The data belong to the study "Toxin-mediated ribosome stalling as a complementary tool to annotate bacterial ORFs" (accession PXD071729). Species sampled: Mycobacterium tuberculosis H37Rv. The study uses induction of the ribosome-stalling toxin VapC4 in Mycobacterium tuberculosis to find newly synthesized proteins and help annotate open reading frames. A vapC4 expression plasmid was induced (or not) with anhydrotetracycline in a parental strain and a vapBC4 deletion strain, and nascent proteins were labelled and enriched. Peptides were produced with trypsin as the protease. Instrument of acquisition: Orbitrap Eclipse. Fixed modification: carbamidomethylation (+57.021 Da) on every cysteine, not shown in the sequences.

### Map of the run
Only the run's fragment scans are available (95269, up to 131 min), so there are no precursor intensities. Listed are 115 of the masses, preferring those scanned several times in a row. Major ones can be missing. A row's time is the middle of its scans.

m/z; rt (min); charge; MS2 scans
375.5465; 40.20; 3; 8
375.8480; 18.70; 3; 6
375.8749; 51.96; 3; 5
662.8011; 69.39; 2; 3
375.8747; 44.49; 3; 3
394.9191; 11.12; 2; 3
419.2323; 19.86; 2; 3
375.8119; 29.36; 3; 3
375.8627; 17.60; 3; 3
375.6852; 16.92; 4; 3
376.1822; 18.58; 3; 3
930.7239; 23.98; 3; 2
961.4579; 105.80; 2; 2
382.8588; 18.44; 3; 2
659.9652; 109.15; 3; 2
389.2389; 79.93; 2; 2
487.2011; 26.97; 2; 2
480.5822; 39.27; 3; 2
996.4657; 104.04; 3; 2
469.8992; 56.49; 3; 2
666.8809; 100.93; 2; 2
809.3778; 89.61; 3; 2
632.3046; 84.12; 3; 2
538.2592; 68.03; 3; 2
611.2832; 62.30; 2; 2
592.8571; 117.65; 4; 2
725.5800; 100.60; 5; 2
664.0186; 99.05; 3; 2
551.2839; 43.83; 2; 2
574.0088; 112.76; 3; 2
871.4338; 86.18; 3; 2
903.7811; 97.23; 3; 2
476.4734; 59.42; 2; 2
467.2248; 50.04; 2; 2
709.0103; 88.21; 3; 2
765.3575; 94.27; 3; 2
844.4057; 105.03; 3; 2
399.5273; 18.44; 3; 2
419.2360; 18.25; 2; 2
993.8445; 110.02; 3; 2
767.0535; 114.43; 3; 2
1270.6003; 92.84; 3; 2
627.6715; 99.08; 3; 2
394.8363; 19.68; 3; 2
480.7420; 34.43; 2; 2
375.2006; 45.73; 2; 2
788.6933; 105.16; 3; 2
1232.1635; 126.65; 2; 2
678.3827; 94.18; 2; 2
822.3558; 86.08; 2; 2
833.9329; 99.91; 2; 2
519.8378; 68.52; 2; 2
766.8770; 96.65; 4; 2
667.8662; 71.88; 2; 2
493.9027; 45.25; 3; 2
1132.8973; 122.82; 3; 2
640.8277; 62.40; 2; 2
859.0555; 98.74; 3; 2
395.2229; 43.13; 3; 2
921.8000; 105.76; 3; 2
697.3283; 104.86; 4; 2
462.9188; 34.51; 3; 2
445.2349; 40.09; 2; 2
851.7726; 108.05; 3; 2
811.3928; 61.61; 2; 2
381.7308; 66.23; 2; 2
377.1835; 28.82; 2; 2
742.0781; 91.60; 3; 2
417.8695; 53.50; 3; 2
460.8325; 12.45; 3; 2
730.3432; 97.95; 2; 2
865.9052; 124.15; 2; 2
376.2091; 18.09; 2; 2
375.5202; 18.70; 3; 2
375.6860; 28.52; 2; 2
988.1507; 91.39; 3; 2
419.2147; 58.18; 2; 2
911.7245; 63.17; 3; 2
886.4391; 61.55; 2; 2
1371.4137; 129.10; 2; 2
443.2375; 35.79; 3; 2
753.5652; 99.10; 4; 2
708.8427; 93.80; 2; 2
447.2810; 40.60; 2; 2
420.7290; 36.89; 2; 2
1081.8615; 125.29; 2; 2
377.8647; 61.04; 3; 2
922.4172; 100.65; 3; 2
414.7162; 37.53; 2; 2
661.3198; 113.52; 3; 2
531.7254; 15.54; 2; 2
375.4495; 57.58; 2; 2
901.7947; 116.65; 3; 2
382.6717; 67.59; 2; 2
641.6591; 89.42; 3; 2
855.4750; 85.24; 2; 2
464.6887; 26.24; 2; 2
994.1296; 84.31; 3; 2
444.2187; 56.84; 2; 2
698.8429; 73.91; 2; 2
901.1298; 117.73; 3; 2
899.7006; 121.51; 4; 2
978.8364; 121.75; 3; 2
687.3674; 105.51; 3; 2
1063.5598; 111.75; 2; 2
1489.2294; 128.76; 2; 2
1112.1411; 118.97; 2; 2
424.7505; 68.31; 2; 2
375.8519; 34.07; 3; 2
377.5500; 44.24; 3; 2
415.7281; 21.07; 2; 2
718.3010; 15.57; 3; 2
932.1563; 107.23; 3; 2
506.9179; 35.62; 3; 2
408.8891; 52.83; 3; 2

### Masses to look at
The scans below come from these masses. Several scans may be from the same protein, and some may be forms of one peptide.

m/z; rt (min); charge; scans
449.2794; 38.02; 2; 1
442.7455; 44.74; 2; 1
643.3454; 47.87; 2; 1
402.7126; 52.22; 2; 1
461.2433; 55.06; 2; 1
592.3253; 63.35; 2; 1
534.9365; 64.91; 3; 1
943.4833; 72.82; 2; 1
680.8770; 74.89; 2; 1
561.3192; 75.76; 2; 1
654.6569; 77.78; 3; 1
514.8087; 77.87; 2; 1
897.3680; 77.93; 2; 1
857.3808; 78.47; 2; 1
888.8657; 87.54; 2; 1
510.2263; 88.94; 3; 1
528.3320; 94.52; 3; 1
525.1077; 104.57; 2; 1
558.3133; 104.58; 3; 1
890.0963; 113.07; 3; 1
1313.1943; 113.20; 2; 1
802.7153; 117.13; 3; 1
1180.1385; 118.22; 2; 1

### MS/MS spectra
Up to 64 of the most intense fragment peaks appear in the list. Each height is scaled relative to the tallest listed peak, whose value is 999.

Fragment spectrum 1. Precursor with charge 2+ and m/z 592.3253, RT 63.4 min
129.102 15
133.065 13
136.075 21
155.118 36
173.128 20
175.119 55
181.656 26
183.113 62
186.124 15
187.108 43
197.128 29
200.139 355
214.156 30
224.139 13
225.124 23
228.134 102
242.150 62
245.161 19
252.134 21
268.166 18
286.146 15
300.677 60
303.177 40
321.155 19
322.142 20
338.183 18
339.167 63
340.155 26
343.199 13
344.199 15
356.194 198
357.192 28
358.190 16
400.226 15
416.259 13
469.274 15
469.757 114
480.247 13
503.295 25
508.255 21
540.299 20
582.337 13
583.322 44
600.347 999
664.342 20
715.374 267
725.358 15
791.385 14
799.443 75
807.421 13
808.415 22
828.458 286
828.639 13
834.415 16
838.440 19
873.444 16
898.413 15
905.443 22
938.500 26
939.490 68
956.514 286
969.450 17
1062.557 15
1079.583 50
Peak assignments: 175.119 y1, 828.458 y8, 956.514 y10, 228.134 b3, 356.194 b5, 938.500 b11, 939.490 y10-NH3, 469.757 y10-H2O++, 338.183 b5-H2O, 200.139 a3, 583.322 prec-H2O++
Best match: LGGGAPTLAEAAR (0.90)
Source protein: Possible acyltransferase (Rv3815c, O07808)

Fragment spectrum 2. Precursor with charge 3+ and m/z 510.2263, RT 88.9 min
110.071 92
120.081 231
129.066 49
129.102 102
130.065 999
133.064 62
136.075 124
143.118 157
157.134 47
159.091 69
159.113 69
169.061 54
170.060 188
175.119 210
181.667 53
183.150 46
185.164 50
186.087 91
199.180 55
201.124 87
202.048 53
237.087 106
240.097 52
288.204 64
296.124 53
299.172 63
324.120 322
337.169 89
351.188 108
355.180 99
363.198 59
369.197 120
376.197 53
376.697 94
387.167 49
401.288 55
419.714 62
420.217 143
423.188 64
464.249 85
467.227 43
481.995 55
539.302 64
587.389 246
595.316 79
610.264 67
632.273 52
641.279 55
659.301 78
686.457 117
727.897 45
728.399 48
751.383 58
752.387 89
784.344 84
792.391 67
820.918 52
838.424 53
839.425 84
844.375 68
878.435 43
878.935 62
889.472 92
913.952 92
Peak assignments: no ion series assigned
Best match: no confident match

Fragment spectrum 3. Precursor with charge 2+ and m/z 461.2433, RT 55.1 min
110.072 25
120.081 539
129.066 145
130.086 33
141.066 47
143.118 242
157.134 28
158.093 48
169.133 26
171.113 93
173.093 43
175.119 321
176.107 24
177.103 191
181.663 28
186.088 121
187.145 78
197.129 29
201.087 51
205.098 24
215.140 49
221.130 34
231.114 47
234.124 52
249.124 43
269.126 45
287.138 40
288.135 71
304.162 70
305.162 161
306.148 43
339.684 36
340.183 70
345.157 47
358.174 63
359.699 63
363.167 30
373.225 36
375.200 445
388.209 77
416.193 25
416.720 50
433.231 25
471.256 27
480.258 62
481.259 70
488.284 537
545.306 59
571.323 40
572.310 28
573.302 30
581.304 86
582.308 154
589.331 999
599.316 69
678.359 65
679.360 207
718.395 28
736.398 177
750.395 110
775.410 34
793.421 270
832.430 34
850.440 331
Peak assignments: 175.119 y1, 304.162 y2, 375.200 y3, 488.284 y4, 589.331 y5, 736.398 y6, 793.421 y7, 850.440 y8, 129.066 b2, 186.088 b3, 287.138 y2-NH3, 358.174 y3-NH3, 471.256 y4-NH3, 571.323 y5-H2O, 572.310 y5-NH3, 718.395 y6-H2O, 359.699 y6-H2O++, 775.410 y7-H2O, 388.209 y7-H2O++, 832.430 y8-H2O, 416.720 y8-H2O++, 416.193 b5-H2O, 158.093 a3, 173.093 internal AE-CO, 177.103 internal GF-CO, 187.145 internal TL-CO, 197.129 internal TL-H2O, 201.087 internal AE, 205.098 internal GF, 215.140 internal TL, 221.130 internal FT-CO, 231.114 internal FT-H2O, 249.124 internal FT, 288.135 internal GFT-H2O, 306.148 internal GFT, 363.167 internal GGFT, 120.081 F immonium
Best match: AGGFTLAER (0.99)
Source protein: Bifunctional purine biosynthesis protein PurH (purH, P9WHM7)

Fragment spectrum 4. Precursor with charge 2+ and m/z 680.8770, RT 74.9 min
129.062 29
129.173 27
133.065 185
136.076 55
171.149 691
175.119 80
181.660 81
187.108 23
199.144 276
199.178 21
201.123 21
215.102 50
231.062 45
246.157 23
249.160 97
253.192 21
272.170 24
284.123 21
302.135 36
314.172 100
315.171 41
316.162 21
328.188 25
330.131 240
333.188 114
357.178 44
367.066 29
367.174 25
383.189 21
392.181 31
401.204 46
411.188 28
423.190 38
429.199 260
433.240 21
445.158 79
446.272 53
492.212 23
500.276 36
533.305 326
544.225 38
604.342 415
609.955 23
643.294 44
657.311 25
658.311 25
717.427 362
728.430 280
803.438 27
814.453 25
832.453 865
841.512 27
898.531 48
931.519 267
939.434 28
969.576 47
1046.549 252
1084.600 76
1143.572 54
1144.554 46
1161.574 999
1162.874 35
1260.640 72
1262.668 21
Peak assignments: 433.240 y5, 728.430 y8, 841.512 y9, 898.531 y10, 969.576 y11, 1084.600 y12, 392.181 b3, 201.123 y2-NH3, 249.160 a2, 136.076 Y immonium
Best match: LYDAGIPVVASGAK (0.90)
Source protein: Cell division protein ZapE (Rv2670c, I6Y1G3)
Likely co-fragmented peptide: VVDDVDLASISAR, charge 2, m/z 680.36; its peaks: 175.119 y1, 199.144 b2, 246.157 y2, 314.172 b3, 333.188 y3, 429.199 b4, 446.272 y4, 533.305 y5, 604.342 y6, 643.294 b6, 717.427 y7, 832.453 y8, 931.519 y9, 1046.549 y10, 1161.574 y11, 1260.640 y12

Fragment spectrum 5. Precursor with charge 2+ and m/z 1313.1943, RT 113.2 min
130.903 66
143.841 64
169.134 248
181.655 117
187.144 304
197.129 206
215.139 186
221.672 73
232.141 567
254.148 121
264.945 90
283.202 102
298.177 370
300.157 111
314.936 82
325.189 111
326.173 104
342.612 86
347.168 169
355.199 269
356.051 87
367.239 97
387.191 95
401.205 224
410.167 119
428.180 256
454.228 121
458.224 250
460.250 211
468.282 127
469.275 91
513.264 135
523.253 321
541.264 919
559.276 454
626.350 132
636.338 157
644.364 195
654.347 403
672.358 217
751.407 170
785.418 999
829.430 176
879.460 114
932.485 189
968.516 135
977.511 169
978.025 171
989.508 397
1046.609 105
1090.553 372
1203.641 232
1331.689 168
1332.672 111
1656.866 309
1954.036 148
Peak assignments: 232.141 y2, 347.168 y3, 460.250 y4, 785.418 y7, 932.485 y8, 989.508 y9, 1090.553 y10, 1203.641 y11, 1331.689 y12, 1656.866 y15, 879.460 y16++, 1954.036 y18, 977.511 y18++, 215.139 b2, 401.205 b4, 559.276 b6, 672.358 b7, 968.516 y18-H2O++, 197.129 b2-H2O, 541.264 b6-H2O, 654.347 b7-H2O, 751.407 b8-H2O, 187.144 a2, 644.364 a7, 298.177 internal PVT, 300.157 internal IAD, 326.173 internal PVE, 387.191 internal DTGI, 454.228 internal PVEQ
Best match: TIADTGIPVTPVEQLTGFPEVLDGR (0.99)
Source protein: Bifunctional purine biosynthesis protein PurH (purH, P9WHM7)

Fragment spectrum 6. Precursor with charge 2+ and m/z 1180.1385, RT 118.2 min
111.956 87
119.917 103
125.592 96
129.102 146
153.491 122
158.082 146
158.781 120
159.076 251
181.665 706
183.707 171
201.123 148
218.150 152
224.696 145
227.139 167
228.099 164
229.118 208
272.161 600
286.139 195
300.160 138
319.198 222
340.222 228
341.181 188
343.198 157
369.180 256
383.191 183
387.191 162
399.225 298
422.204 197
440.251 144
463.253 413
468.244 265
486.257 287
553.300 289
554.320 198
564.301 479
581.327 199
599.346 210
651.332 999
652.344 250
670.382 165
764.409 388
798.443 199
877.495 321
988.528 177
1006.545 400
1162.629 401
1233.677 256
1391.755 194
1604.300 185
Peak assignments: 218.150 y2, 319.198 y3, 463.253 y5, 564.301 y6, 651.332 y7, 764.409 y8, 877.495 y9, 1006.545 y10, 1162.629 y12, 1233.677 y13, 1391.755 y15, 159.076 b2, 272.161 b3, 486.257 b5, 599.346 b6, 670.382 b7, 798.443 b8, 129.102 y1-H2O, 201.123 y2-NH3, 988.528 y10-H2O, 468.244 b5-H2O, 581.327 b6-H2O, 229.118 internal DL, 286.139 internal GVE, 343.198 internal LSAA, 399.225 internal VDLA
Best match: TGLVDLAQGLSAAGVEIISTGSTAK (0.99)
Source protein: Bifunctional purine biosynthesis protein PurH (purH, P9WHM7)

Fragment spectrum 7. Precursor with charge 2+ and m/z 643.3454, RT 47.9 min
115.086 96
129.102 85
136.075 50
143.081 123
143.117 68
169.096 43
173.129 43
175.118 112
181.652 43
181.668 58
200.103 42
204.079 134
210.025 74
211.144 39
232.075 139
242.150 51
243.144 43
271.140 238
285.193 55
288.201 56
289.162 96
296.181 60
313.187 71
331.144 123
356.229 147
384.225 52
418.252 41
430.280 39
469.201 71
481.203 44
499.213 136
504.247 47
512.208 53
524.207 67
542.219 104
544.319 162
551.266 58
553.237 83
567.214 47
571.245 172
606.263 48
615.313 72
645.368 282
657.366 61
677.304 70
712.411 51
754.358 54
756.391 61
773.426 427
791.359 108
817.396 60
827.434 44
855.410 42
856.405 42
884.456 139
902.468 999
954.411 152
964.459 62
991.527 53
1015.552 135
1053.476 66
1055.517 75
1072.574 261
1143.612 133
Peak assignments: 175.118 y1, 288.201 y2, 430.280 y4, 544.319 y5, 645.368 y6, 773.426 y7, 902.468 y8, 1015.552 y9, 1072.574 y10, 1143.612 y11, 143.081 b2, 271.140 b4, 384.225 b5, 884.456 y8-H2O, 115.086 a2, 243.144 a4, 356.229 a5, 200.103 internal AAG, 242.150 internal AGI, 313.187 internal AAGI
Best match: AAAGIEQTNAALR (0.99)
Source protein: Possible acyltransferase (Rv3815c, O07808)
Likely co-fragmented peptide: CAVYNAMADNR, charge 2, m/z 642.78; its peaks: 232.075 b2, 289.162 y2, 331.144 b3, 606.263 y5, 677.304 y6, 954.411 y8, 1053.476 y9

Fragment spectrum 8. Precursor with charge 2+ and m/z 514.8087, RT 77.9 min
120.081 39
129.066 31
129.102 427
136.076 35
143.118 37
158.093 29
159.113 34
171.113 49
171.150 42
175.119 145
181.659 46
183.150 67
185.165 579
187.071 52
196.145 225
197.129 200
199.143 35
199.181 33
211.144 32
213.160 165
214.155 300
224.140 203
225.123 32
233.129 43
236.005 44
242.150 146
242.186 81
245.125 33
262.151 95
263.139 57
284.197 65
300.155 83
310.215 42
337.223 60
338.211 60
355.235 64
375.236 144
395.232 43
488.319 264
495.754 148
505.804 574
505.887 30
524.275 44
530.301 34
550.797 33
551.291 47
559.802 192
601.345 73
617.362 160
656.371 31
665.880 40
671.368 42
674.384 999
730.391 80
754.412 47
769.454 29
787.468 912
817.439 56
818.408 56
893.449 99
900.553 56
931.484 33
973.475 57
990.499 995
Peak assignments: 175.119 y1, 262.151 y2, 375.236 y3, 488.319 y4, 617.362 y5, 674.384 y6, 787.468 y7, 900.553 y8, 242.150 b2, 355.235 b3, 158.093 y1-NH3, 245.125 y2-NH3, 656.371 y6-H2O, 769.454 y7-H2O, 224.140 b2-H2O, 225.123 b2-NH3, 337.223 b3-H2O, 338.211 b3-NH3, 395.232 b4-NH3, 524.275 b5-NH3, 214.155 a2, 505.804 prec-H2O++, 143.118 internal IG-CO, 171.113 internal IG, 187.071 internal GE, 284.197 internal LIG, 300.155 internal IGE
Best match: QLIGEIISR (0.99)
Source protein: Nucleoside diphosphate kinase (ndkA, P9WJH7)
Likely co-fragmented peptide: LVVIKPYEANQLR, charge 3, m/z 514.97; its peaks: 213.160 b2, 530.301 y4, 601.345 y5, 893.449 y7, 990.499 y8

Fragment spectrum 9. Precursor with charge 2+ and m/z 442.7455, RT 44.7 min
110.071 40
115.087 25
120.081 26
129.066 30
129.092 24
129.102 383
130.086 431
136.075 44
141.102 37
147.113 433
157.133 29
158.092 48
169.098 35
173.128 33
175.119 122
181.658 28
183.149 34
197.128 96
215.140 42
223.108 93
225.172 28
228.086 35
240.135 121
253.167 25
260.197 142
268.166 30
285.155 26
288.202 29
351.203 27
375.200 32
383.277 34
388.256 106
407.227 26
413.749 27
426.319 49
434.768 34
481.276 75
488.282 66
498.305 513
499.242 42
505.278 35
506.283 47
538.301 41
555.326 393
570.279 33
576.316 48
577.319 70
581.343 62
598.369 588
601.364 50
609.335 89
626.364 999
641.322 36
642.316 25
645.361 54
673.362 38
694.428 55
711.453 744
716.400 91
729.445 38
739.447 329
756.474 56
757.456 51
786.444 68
Peak assignments: 175.119 y1, 288.202 y2, 645.361 y5, 716.400 y6, 407.227 y7++, 169.098 b2, 240.135 b3, 158.092 y1-NH3, 141.102 a2
Best match: APAVEELR (0.90)
Source protein: Probable conserved transmembrane alanine rich protein (Rv2843, I6YAE2)
Likely co-fragmented peptide: RLIDGALK, charge 2, m/z 443.28; its peaks: 147.113 y1, 260.197 y2, 383.277 b3, 388.256 y4, 498.305 b4, 555.326 b5, 626.364 b6, 739.447 b7

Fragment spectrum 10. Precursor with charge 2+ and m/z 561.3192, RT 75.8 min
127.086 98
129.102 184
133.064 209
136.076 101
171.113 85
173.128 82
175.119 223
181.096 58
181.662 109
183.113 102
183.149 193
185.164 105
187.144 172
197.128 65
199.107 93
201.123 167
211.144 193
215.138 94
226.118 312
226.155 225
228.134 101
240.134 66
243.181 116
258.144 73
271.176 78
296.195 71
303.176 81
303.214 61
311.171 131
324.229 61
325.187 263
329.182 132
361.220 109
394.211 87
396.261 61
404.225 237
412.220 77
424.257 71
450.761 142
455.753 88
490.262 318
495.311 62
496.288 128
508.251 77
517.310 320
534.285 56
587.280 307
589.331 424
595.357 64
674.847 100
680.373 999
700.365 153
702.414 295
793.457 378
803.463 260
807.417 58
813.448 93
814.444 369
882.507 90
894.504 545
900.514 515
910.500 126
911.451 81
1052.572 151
Peak assignments: 175.119 y1, 303.176 y3, 404.225 y4, 517.310 y5, 680.373 y6, 793.457 y7, 894.504 y8, 228.134 b3, 329.182 b4, 311.171 b4-H2O, 424.257 b5-H2O, 240.134 internal GVT-H2O, 258.144 internal GVT, 136.076 Y immonium
Best match: AGVTLYLTGAR (0.99)
Source protein: Bifunctional purine biosynthesis protein PurH (purH, P9WHM7)

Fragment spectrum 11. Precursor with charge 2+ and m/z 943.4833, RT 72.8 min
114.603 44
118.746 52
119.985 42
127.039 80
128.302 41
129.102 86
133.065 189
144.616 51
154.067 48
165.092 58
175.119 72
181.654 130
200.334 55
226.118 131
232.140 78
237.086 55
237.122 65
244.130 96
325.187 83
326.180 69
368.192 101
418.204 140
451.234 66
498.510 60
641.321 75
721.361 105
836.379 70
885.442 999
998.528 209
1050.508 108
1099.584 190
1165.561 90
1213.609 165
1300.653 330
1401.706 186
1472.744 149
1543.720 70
Peak assignments: 175.119 y1, 232.140 y2, 418.204 y4, 885.442 y8, 998.528 y9, 1099.584 y10, 1213.609 y11, 1300.653 y12, 1401.706 y13, 1472.744 y14, 244.130 b3, 226.118 b3-H2O, 325.187 b4-H2O, 129.102 a2
Best match: GVSVAATSNTLPEQLGEGR (0.99)
Source protein: Cell division protein ZapE (Rv2670c, I6Y1G3)

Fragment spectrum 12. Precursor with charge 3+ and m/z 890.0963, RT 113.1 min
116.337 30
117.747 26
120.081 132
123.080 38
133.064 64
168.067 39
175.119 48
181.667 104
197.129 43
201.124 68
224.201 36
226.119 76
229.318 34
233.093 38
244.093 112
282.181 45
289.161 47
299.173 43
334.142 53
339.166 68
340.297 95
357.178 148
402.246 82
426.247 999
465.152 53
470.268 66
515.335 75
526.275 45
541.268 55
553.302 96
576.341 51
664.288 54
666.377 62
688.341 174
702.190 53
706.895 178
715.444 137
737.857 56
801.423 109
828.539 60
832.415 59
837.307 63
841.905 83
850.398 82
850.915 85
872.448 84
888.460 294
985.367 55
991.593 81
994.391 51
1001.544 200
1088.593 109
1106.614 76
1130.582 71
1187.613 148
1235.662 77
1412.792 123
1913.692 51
Peak assignments: 175.119 y1, 426.247 y4, 541.268 y5, 688.341 y6, 801.423 y7, 1001.544 y9, 1130.582 y10, 1187.613 y11, 244.093 b2, 357.178 b3, 470.268 b4, 888.460 b8, 339.166 b3-H2O, 553.302 b5-H2O, 666.377 b6-H2O, 201.124 internal LS, 334.142 internal FGE, 120.081 F immonium
Best match: ENLLTIM[Oxidation]GPSDM[Oxidation]FGELSIFDPGPR (0.99)
Source protein: CRP-like cAMP-activated global transcriptional regulator (crp, P9WMH3)

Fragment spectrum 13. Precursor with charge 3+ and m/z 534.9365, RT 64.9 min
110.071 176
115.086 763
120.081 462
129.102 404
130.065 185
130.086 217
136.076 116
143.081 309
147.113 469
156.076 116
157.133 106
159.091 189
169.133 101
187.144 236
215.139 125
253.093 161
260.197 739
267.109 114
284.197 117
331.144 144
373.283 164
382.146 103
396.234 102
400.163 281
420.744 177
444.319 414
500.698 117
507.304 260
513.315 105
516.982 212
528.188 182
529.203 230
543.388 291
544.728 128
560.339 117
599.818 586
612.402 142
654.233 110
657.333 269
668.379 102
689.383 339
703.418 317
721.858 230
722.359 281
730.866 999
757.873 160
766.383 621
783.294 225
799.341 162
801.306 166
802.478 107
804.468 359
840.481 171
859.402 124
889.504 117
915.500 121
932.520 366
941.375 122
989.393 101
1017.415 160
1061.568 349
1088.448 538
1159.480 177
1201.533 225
Peak assignments: 147.113 y1, 260.197 y2, 373.283 y3, 187.144 y3++, 444.319 y4, 543.388 y5, 703.418 y6, 804.468 y7, 932.520 y8, 1061.568 y9, 599.818 y10++, 657.333 y11++, 730.866 y12++, 766.383 y13++, 143.081 b2, 799.341 b7, 1159.480 b10, 129.102 y1-H2O, 130.086 y1-NH3, 915.500 y8-NH3, 721.858 y12-H2O++, 722.359 y12-NH3++, 757.873 y13-NH3++, 115.086 a2, 253.093 internal DH, 267.109 internal HE, 284.197 internal VAI, 331.144 internal CVA, 400.163 internal FDH, 529.203 internal FDHE, 110.071 H immonium, 120.081 F immonium
Best match: AAFDHEQTCVAIIK (0.99)
Source protein: Bifunctional purine biosynthesis protein PurH (purH, P9WHM7)
Likely co-fragmented peptide: HMGSDWSIEIDGKK, charge 3, m/z 534.92; its peaks: 528.188 b5, 560.339 y5, 689.383 y6, 801.306 b7, 889.504 y8

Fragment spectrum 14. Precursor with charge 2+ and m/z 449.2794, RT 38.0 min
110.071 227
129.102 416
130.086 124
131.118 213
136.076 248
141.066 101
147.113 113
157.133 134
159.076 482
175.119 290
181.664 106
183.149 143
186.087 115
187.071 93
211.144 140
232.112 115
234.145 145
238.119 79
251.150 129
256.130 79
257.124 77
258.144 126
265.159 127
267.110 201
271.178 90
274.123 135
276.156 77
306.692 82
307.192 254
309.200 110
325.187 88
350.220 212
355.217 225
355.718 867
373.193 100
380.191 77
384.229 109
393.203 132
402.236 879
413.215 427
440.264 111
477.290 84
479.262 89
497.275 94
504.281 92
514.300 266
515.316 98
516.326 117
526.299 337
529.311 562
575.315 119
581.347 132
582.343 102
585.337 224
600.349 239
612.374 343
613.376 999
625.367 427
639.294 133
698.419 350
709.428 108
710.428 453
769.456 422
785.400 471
Peak assignments: 175.119 y1, 514.300 y4, 585.337 y5, 698.419 y6, 769.456 y7, 497.275 y4-NH3
Best match: KALAPLER (0.90)
Source protein: Possible transcriptional regulatory protein (Probably MarR-family) (Rv0042c, P71699)
Likely co-fragmented peptide: LCVLHEK, charge 2, m/z 449.74; its peaks: 147.113 y1, 274.123 b2, 276.156 y2, 373.193 b3, 413.215 y3, 526.299 y4, 625.367 y5, 785.400 y6

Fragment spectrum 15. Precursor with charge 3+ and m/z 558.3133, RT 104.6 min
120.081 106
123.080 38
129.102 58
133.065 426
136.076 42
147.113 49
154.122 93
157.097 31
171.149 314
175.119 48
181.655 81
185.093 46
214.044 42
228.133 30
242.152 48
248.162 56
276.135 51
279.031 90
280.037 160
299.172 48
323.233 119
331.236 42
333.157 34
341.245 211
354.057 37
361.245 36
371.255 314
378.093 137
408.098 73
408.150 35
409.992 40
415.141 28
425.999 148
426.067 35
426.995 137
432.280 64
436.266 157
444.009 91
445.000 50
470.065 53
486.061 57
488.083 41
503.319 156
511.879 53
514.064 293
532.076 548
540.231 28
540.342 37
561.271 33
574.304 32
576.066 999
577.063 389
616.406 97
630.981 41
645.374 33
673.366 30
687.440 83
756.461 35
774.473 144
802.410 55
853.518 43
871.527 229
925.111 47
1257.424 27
Peak assignments: 147.113 y1, 248.162 y2, 361.245 y3, 432.280 y4, 503.319 y5, 616.406 y6, 687.440 y7, 774.473 y8, 871.527 y9, 436.266 y9++, 242.152 b3, 574.304 b6, 673.366 b7, 802.410 b8, 129.102 y1-H2O, 756.461 y8-H2O, 853.518 y9-H2O, 645.374 a7, 120.081 F immonium
Best match: AGIFQGVEPSAIAALTK (0.99)
Source protein: CRP-like cAMP-activated global transcriptional regulator (crp, P9WMH3)

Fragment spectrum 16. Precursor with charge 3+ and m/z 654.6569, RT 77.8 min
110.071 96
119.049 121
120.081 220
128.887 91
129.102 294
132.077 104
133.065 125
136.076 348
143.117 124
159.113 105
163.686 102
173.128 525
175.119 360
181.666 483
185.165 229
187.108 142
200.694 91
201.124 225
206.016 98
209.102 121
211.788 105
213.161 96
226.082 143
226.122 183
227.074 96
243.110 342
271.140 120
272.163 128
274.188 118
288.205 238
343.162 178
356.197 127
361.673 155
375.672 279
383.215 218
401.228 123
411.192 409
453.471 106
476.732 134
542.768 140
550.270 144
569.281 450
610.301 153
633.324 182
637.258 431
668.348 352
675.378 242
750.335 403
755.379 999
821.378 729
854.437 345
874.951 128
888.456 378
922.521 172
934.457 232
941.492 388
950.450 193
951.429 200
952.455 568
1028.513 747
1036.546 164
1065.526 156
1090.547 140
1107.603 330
Peak assignments: 175.119 y1, 383.215 y3, 569.281 y5, 668.348 y6, 755.379 y7, 854.437 y8, 941.492 y9, 1028.513 y10, 209.102 b2, 637.258 b6, 750.335 b7, 375.672 b7++, 821.378 b8, 411.192 b8++, 934.457 b9, 159.113 internal SV-CO, 173.128 internal IS-CO, 187.108 internal SV, 201.124 internal IS, 272.163 internal AIS, 110.071 H immonium
Best match: HANPCGIAISSVSVADAHR (0.99)
Source protein: Bifunctional purine biosynthesis protein PurH (purH, P9WHM7)

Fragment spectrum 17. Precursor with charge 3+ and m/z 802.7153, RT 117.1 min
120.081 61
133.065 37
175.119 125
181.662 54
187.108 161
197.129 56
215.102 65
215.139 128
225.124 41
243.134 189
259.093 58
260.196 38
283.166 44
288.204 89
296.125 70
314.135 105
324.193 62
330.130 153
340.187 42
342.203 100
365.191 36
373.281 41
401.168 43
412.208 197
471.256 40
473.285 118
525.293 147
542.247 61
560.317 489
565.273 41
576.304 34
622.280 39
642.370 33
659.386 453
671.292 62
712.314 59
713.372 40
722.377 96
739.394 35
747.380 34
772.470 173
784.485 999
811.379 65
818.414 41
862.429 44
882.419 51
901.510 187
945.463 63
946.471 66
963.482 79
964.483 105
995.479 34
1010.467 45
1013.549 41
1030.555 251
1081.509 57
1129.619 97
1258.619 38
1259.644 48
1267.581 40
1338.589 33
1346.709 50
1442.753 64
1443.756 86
Peak assignments: 175.119 y1, 365.191 y2, 565.273 y4, 712.314 y5, 811.379 y6, 882.419 y7, 1010.467 y8, 1081.509 y9, 1267.581 y11, 1338.589 y12, 215.102 b2, 330.130 b3, 401.168 b4, 747.380 y6-CH4SO, 818.414 y7-CH4SO, 946.471 y8-CH4SO, 187.108 a2
Best match: DVDAPLETQVADAAQAVM[Oxidation]EAW[Trp->Kynurenin]R (0.40)
Source protein: Probable transcriptional regulatory protein (Possibly ArsR-family) (Rv0576, O53773), if the peptide is right

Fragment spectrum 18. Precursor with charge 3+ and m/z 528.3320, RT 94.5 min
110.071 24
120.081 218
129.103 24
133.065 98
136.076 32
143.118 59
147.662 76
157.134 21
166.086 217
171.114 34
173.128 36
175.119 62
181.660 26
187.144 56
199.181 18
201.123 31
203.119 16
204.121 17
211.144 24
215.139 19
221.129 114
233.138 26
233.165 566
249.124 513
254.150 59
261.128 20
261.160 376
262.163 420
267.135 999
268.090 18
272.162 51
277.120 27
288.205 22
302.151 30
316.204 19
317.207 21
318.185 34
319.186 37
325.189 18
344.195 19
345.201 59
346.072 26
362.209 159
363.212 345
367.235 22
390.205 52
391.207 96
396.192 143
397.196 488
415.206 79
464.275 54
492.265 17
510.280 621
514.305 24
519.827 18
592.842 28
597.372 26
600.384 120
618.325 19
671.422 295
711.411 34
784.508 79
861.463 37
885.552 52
Peak assignments: 175.119 y1, 288.205 y2, 600.384 y5, 671.422 y6, 784.508 y7, 885.552 y8, 519.827 y10-NH3++, 215.139 a2
Best match: IERKGLTIAALQLR as its M+1 isotope (0.80)
Source protein: Nucleoside diphosphate kinase (ndkA, P9WJH7), if the peptide is right

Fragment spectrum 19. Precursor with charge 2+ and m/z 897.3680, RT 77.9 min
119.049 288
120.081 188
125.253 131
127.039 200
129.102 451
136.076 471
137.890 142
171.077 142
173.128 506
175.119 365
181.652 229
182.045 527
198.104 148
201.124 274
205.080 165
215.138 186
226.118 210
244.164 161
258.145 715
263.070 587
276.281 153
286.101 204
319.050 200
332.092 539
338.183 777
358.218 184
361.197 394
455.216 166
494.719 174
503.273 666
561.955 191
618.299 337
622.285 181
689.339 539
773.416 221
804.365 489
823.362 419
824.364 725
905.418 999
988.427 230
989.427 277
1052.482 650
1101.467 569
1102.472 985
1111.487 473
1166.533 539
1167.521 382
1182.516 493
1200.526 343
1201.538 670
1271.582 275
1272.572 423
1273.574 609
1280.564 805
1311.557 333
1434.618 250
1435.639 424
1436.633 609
Peak assignments: 175.119 y1, 361.197 y2, 503.273 y4, 618.299 y5, 689.339 y6, 804.365 y7, 905.418 y8, 1052.482 y9, 1166.533 y10, 1280.564 y11, 263.070 b2, 286.101 b3-CH4SO, 332.092 b3-H2O, 120.081 F immonium, 136.076 Y immonium
Best match: DM[Oxidation]SYNNFTDADAAWR as its M+1 isotope (0.99)
Source protein: Bifunctional purine biosynthesis protein PurH (purH, P9WHM7)

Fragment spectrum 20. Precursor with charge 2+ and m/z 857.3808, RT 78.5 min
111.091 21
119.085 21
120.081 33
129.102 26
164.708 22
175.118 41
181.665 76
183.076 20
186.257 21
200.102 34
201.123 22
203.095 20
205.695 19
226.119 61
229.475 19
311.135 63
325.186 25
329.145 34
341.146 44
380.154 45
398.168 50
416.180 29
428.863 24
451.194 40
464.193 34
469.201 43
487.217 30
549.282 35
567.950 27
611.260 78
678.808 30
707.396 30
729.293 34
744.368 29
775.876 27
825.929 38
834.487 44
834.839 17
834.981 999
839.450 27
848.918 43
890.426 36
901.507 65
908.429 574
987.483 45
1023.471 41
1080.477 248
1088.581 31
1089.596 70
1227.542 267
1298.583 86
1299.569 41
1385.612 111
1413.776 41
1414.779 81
Peak assignments: 175.118 y1, 464.193 y3, 611.260 y4, 908.429 y7, 1080.477 y9, 1227.542 y10, 1298.583 y11, 1385.612 y12, 329.145 b3, 416.180 b4, 487.217 b5, 890.426 y7-H2O, 183.076 b2-H2O, 311.135 b3-H2O, 398.168 b4-H2O, 469.201 b5-H2O, 200.102 internal AQ, 201.123 internal TV, 120.081 F immonium
Best match: EAQSAFGDPTVFCER (0.99)
Source protein: Biotin-dependent 3-methylcrotonyl-coenzyme A carboxylase alpha1 subunit (accA2, P71538)

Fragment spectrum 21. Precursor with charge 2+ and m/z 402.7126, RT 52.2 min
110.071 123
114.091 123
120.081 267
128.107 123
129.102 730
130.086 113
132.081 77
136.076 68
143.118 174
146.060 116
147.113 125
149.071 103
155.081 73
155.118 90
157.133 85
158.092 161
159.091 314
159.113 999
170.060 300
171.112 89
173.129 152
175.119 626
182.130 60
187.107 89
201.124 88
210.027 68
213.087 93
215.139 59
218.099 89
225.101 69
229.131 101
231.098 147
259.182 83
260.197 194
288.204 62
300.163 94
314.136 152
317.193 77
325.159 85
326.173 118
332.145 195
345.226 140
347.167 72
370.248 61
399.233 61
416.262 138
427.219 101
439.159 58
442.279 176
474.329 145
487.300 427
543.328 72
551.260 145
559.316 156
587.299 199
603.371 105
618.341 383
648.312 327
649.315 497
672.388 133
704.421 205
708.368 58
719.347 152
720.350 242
Peak assignments: 175.119 y1, 317.193 y3, 416.262 y4, 487.300 y5, 618.341 y6, 158.092 y1-NH3, 229.131 y2-NH3, 300.163 y3-NH3, 399.233 y4-NH3, 159.091 W immonium
Best match: WMAVAAR (0.99)
Source protein: Probable transcriptional regulatory protein (Possibly ArsR-family) (Rv0576, O53773)
Likely co-fragmented peptide: SVAVKAPGFGDR, charge 3, m/z 401.89; its peaks: 187.107 b2, 347.167 y3, 551.260 y5, 648.312 y6, 719.347 y7

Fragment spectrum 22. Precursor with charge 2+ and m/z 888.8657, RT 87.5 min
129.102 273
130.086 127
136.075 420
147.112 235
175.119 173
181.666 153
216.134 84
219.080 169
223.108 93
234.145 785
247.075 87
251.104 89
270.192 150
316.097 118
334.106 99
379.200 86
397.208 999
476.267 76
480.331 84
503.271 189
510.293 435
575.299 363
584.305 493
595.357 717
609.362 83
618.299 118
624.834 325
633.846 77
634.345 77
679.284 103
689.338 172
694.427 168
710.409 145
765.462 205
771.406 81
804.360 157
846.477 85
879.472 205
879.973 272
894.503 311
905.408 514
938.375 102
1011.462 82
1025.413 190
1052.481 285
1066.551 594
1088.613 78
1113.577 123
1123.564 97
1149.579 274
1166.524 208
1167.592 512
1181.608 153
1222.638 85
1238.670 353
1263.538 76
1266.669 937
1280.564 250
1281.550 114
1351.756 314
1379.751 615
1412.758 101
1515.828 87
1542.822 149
Peak assignments: 175.119 y1, 503.271 y4, 618.299 y5, 689.338 y6, 804.360 y7, 905.408 y8, 1052.481 y9, 1166.524 y10, 1280.564 y11, 247.075 b2, 334.106 b3, 1263.538 y11-NH3, 316.097 b3-H2O, 219.080 a2, 136.075 Y immonium
Best match: DMSYNNFTDADAAWR (0.99)
Source protein: Bifunctional purine biosynthesis protein PurH (purH, P9WHM7)
Likely co-fragmented peptide: RIPLDVAEGDTVIYSK, charge 2, m/z 888.48; its peaks: 147.112 y1, 234.145 y2, 270.192 b2, 397.208 y3, 480.331 b4, 510.293 y4, 595.357 b5, 609.362 y5, 694.427 b6, 710.409 y6, 765.462 b7, 894.503 b8, 1066.551 b10, 1167.592 b11, 1181.608 y11, 1266.669 b12, 1379.751 b13, 1542.822 b14

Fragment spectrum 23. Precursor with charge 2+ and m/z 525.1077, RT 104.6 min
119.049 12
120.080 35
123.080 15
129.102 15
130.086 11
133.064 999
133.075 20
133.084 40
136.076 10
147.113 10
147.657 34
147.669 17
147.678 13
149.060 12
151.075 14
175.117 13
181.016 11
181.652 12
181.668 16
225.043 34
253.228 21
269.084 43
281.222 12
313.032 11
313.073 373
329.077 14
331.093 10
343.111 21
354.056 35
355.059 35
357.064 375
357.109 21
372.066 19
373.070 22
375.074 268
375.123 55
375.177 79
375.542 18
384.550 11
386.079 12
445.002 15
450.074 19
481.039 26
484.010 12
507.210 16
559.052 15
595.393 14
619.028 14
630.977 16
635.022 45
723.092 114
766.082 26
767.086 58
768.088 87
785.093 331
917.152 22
Peak assignments: no ion series assigned
Best match: no reliable match

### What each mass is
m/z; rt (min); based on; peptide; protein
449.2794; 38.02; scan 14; KALAPLER; Possible transcriptional regulatory protein (Probably MarR-family) (P71699)
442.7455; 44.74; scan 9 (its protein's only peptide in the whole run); APAVEELR; Probable conserved transmembrane alanine rich protein (I6YAE2) (rests on one peptide)
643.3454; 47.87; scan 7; AAAGIEQTNAALR; Possible acyltransferase (O07808)
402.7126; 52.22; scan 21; WMAVAAR; Probable transcriptional regulatory protein (Possibly ArsR-family) (O53773)
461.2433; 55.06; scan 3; AGGFTLAER; purH
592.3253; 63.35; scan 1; LGGGAPTLAEAAR; Possible acyltransferase (O07808)
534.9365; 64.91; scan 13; AAFDHEQTCVAIIK; purH
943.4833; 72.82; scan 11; GVSVAATSNTLPEQLGEGR; Cell division protein ZapE (I6Y1G3)
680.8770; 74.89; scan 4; LYDAGIPVVASGAK; Cell division protein ZapE (I6Y1G3)
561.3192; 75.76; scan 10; AGVTLYLTGAR; purH
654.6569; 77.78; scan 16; HANPCGIAISSVSVADAHR; purH
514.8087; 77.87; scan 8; QLIGEIISR; ndkA
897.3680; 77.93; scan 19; DM[Oxidation]SYNNFTDADAAWR as its M+1 isotope; purH
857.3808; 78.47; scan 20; EAQSAFGDPTVFCER; accA2
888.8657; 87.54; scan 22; DMSYNNFTDADAAWR; purH
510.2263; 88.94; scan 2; not assigned; -
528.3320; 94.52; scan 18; IERKGLTIAALQLR as its M+1 isotope (uncertain); ndkA, if the peptide is right
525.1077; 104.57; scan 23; not assigned; -
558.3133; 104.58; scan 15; AGIFQGVEPSAIAALTK; crp
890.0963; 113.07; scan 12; ENLLTIM[Oxidation]GPSDM[Oxidation]FGELSIFDPGPR; crp
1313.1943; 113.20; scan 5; TIADTGIPVTPVEQLTGFPEVLDGR; purH
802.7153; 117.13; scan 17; DVDAPLETQVADAAQAVM[Oxidation]EAW[Trp->Kynurenin]R (only a guess); Probable transcriptional regulatory protein (Possibly ArsR-family) (O53773), if the peptide is right
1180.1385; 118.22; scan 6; TGLVDLAQGLSAAGVEIISTGSTAK; purH

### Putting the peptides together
- Scans 1 and 7: 2 peptides of Possible acyltransferase (Rv3815c, O07808). These scans cover residues 181-193 and 220-232 of its 251 residues.
- Scans 3, 5, 6, 10, 13, 16, 19 and 22: 7 peptides of Bifunctional purine biosynthesis protein PurH (purH, P9WHM7). These scans cover residues 21-70, 166-174, 255-302 and 509-519 of its 523 residues.
- Scans 4 and 11: 2 peptides of Cell division protein ZapE (Rv2670c, I6Y1G3). These scans cover residues 192-210 and 318-331 of its 369 residues.
- Scans 12 and 15: 2 peptides of CRP-like cAMP-activated global transcriptional regulator (crp, P9WMH3). These scans cover residues 8-24 and 66-89 of its 224 residues.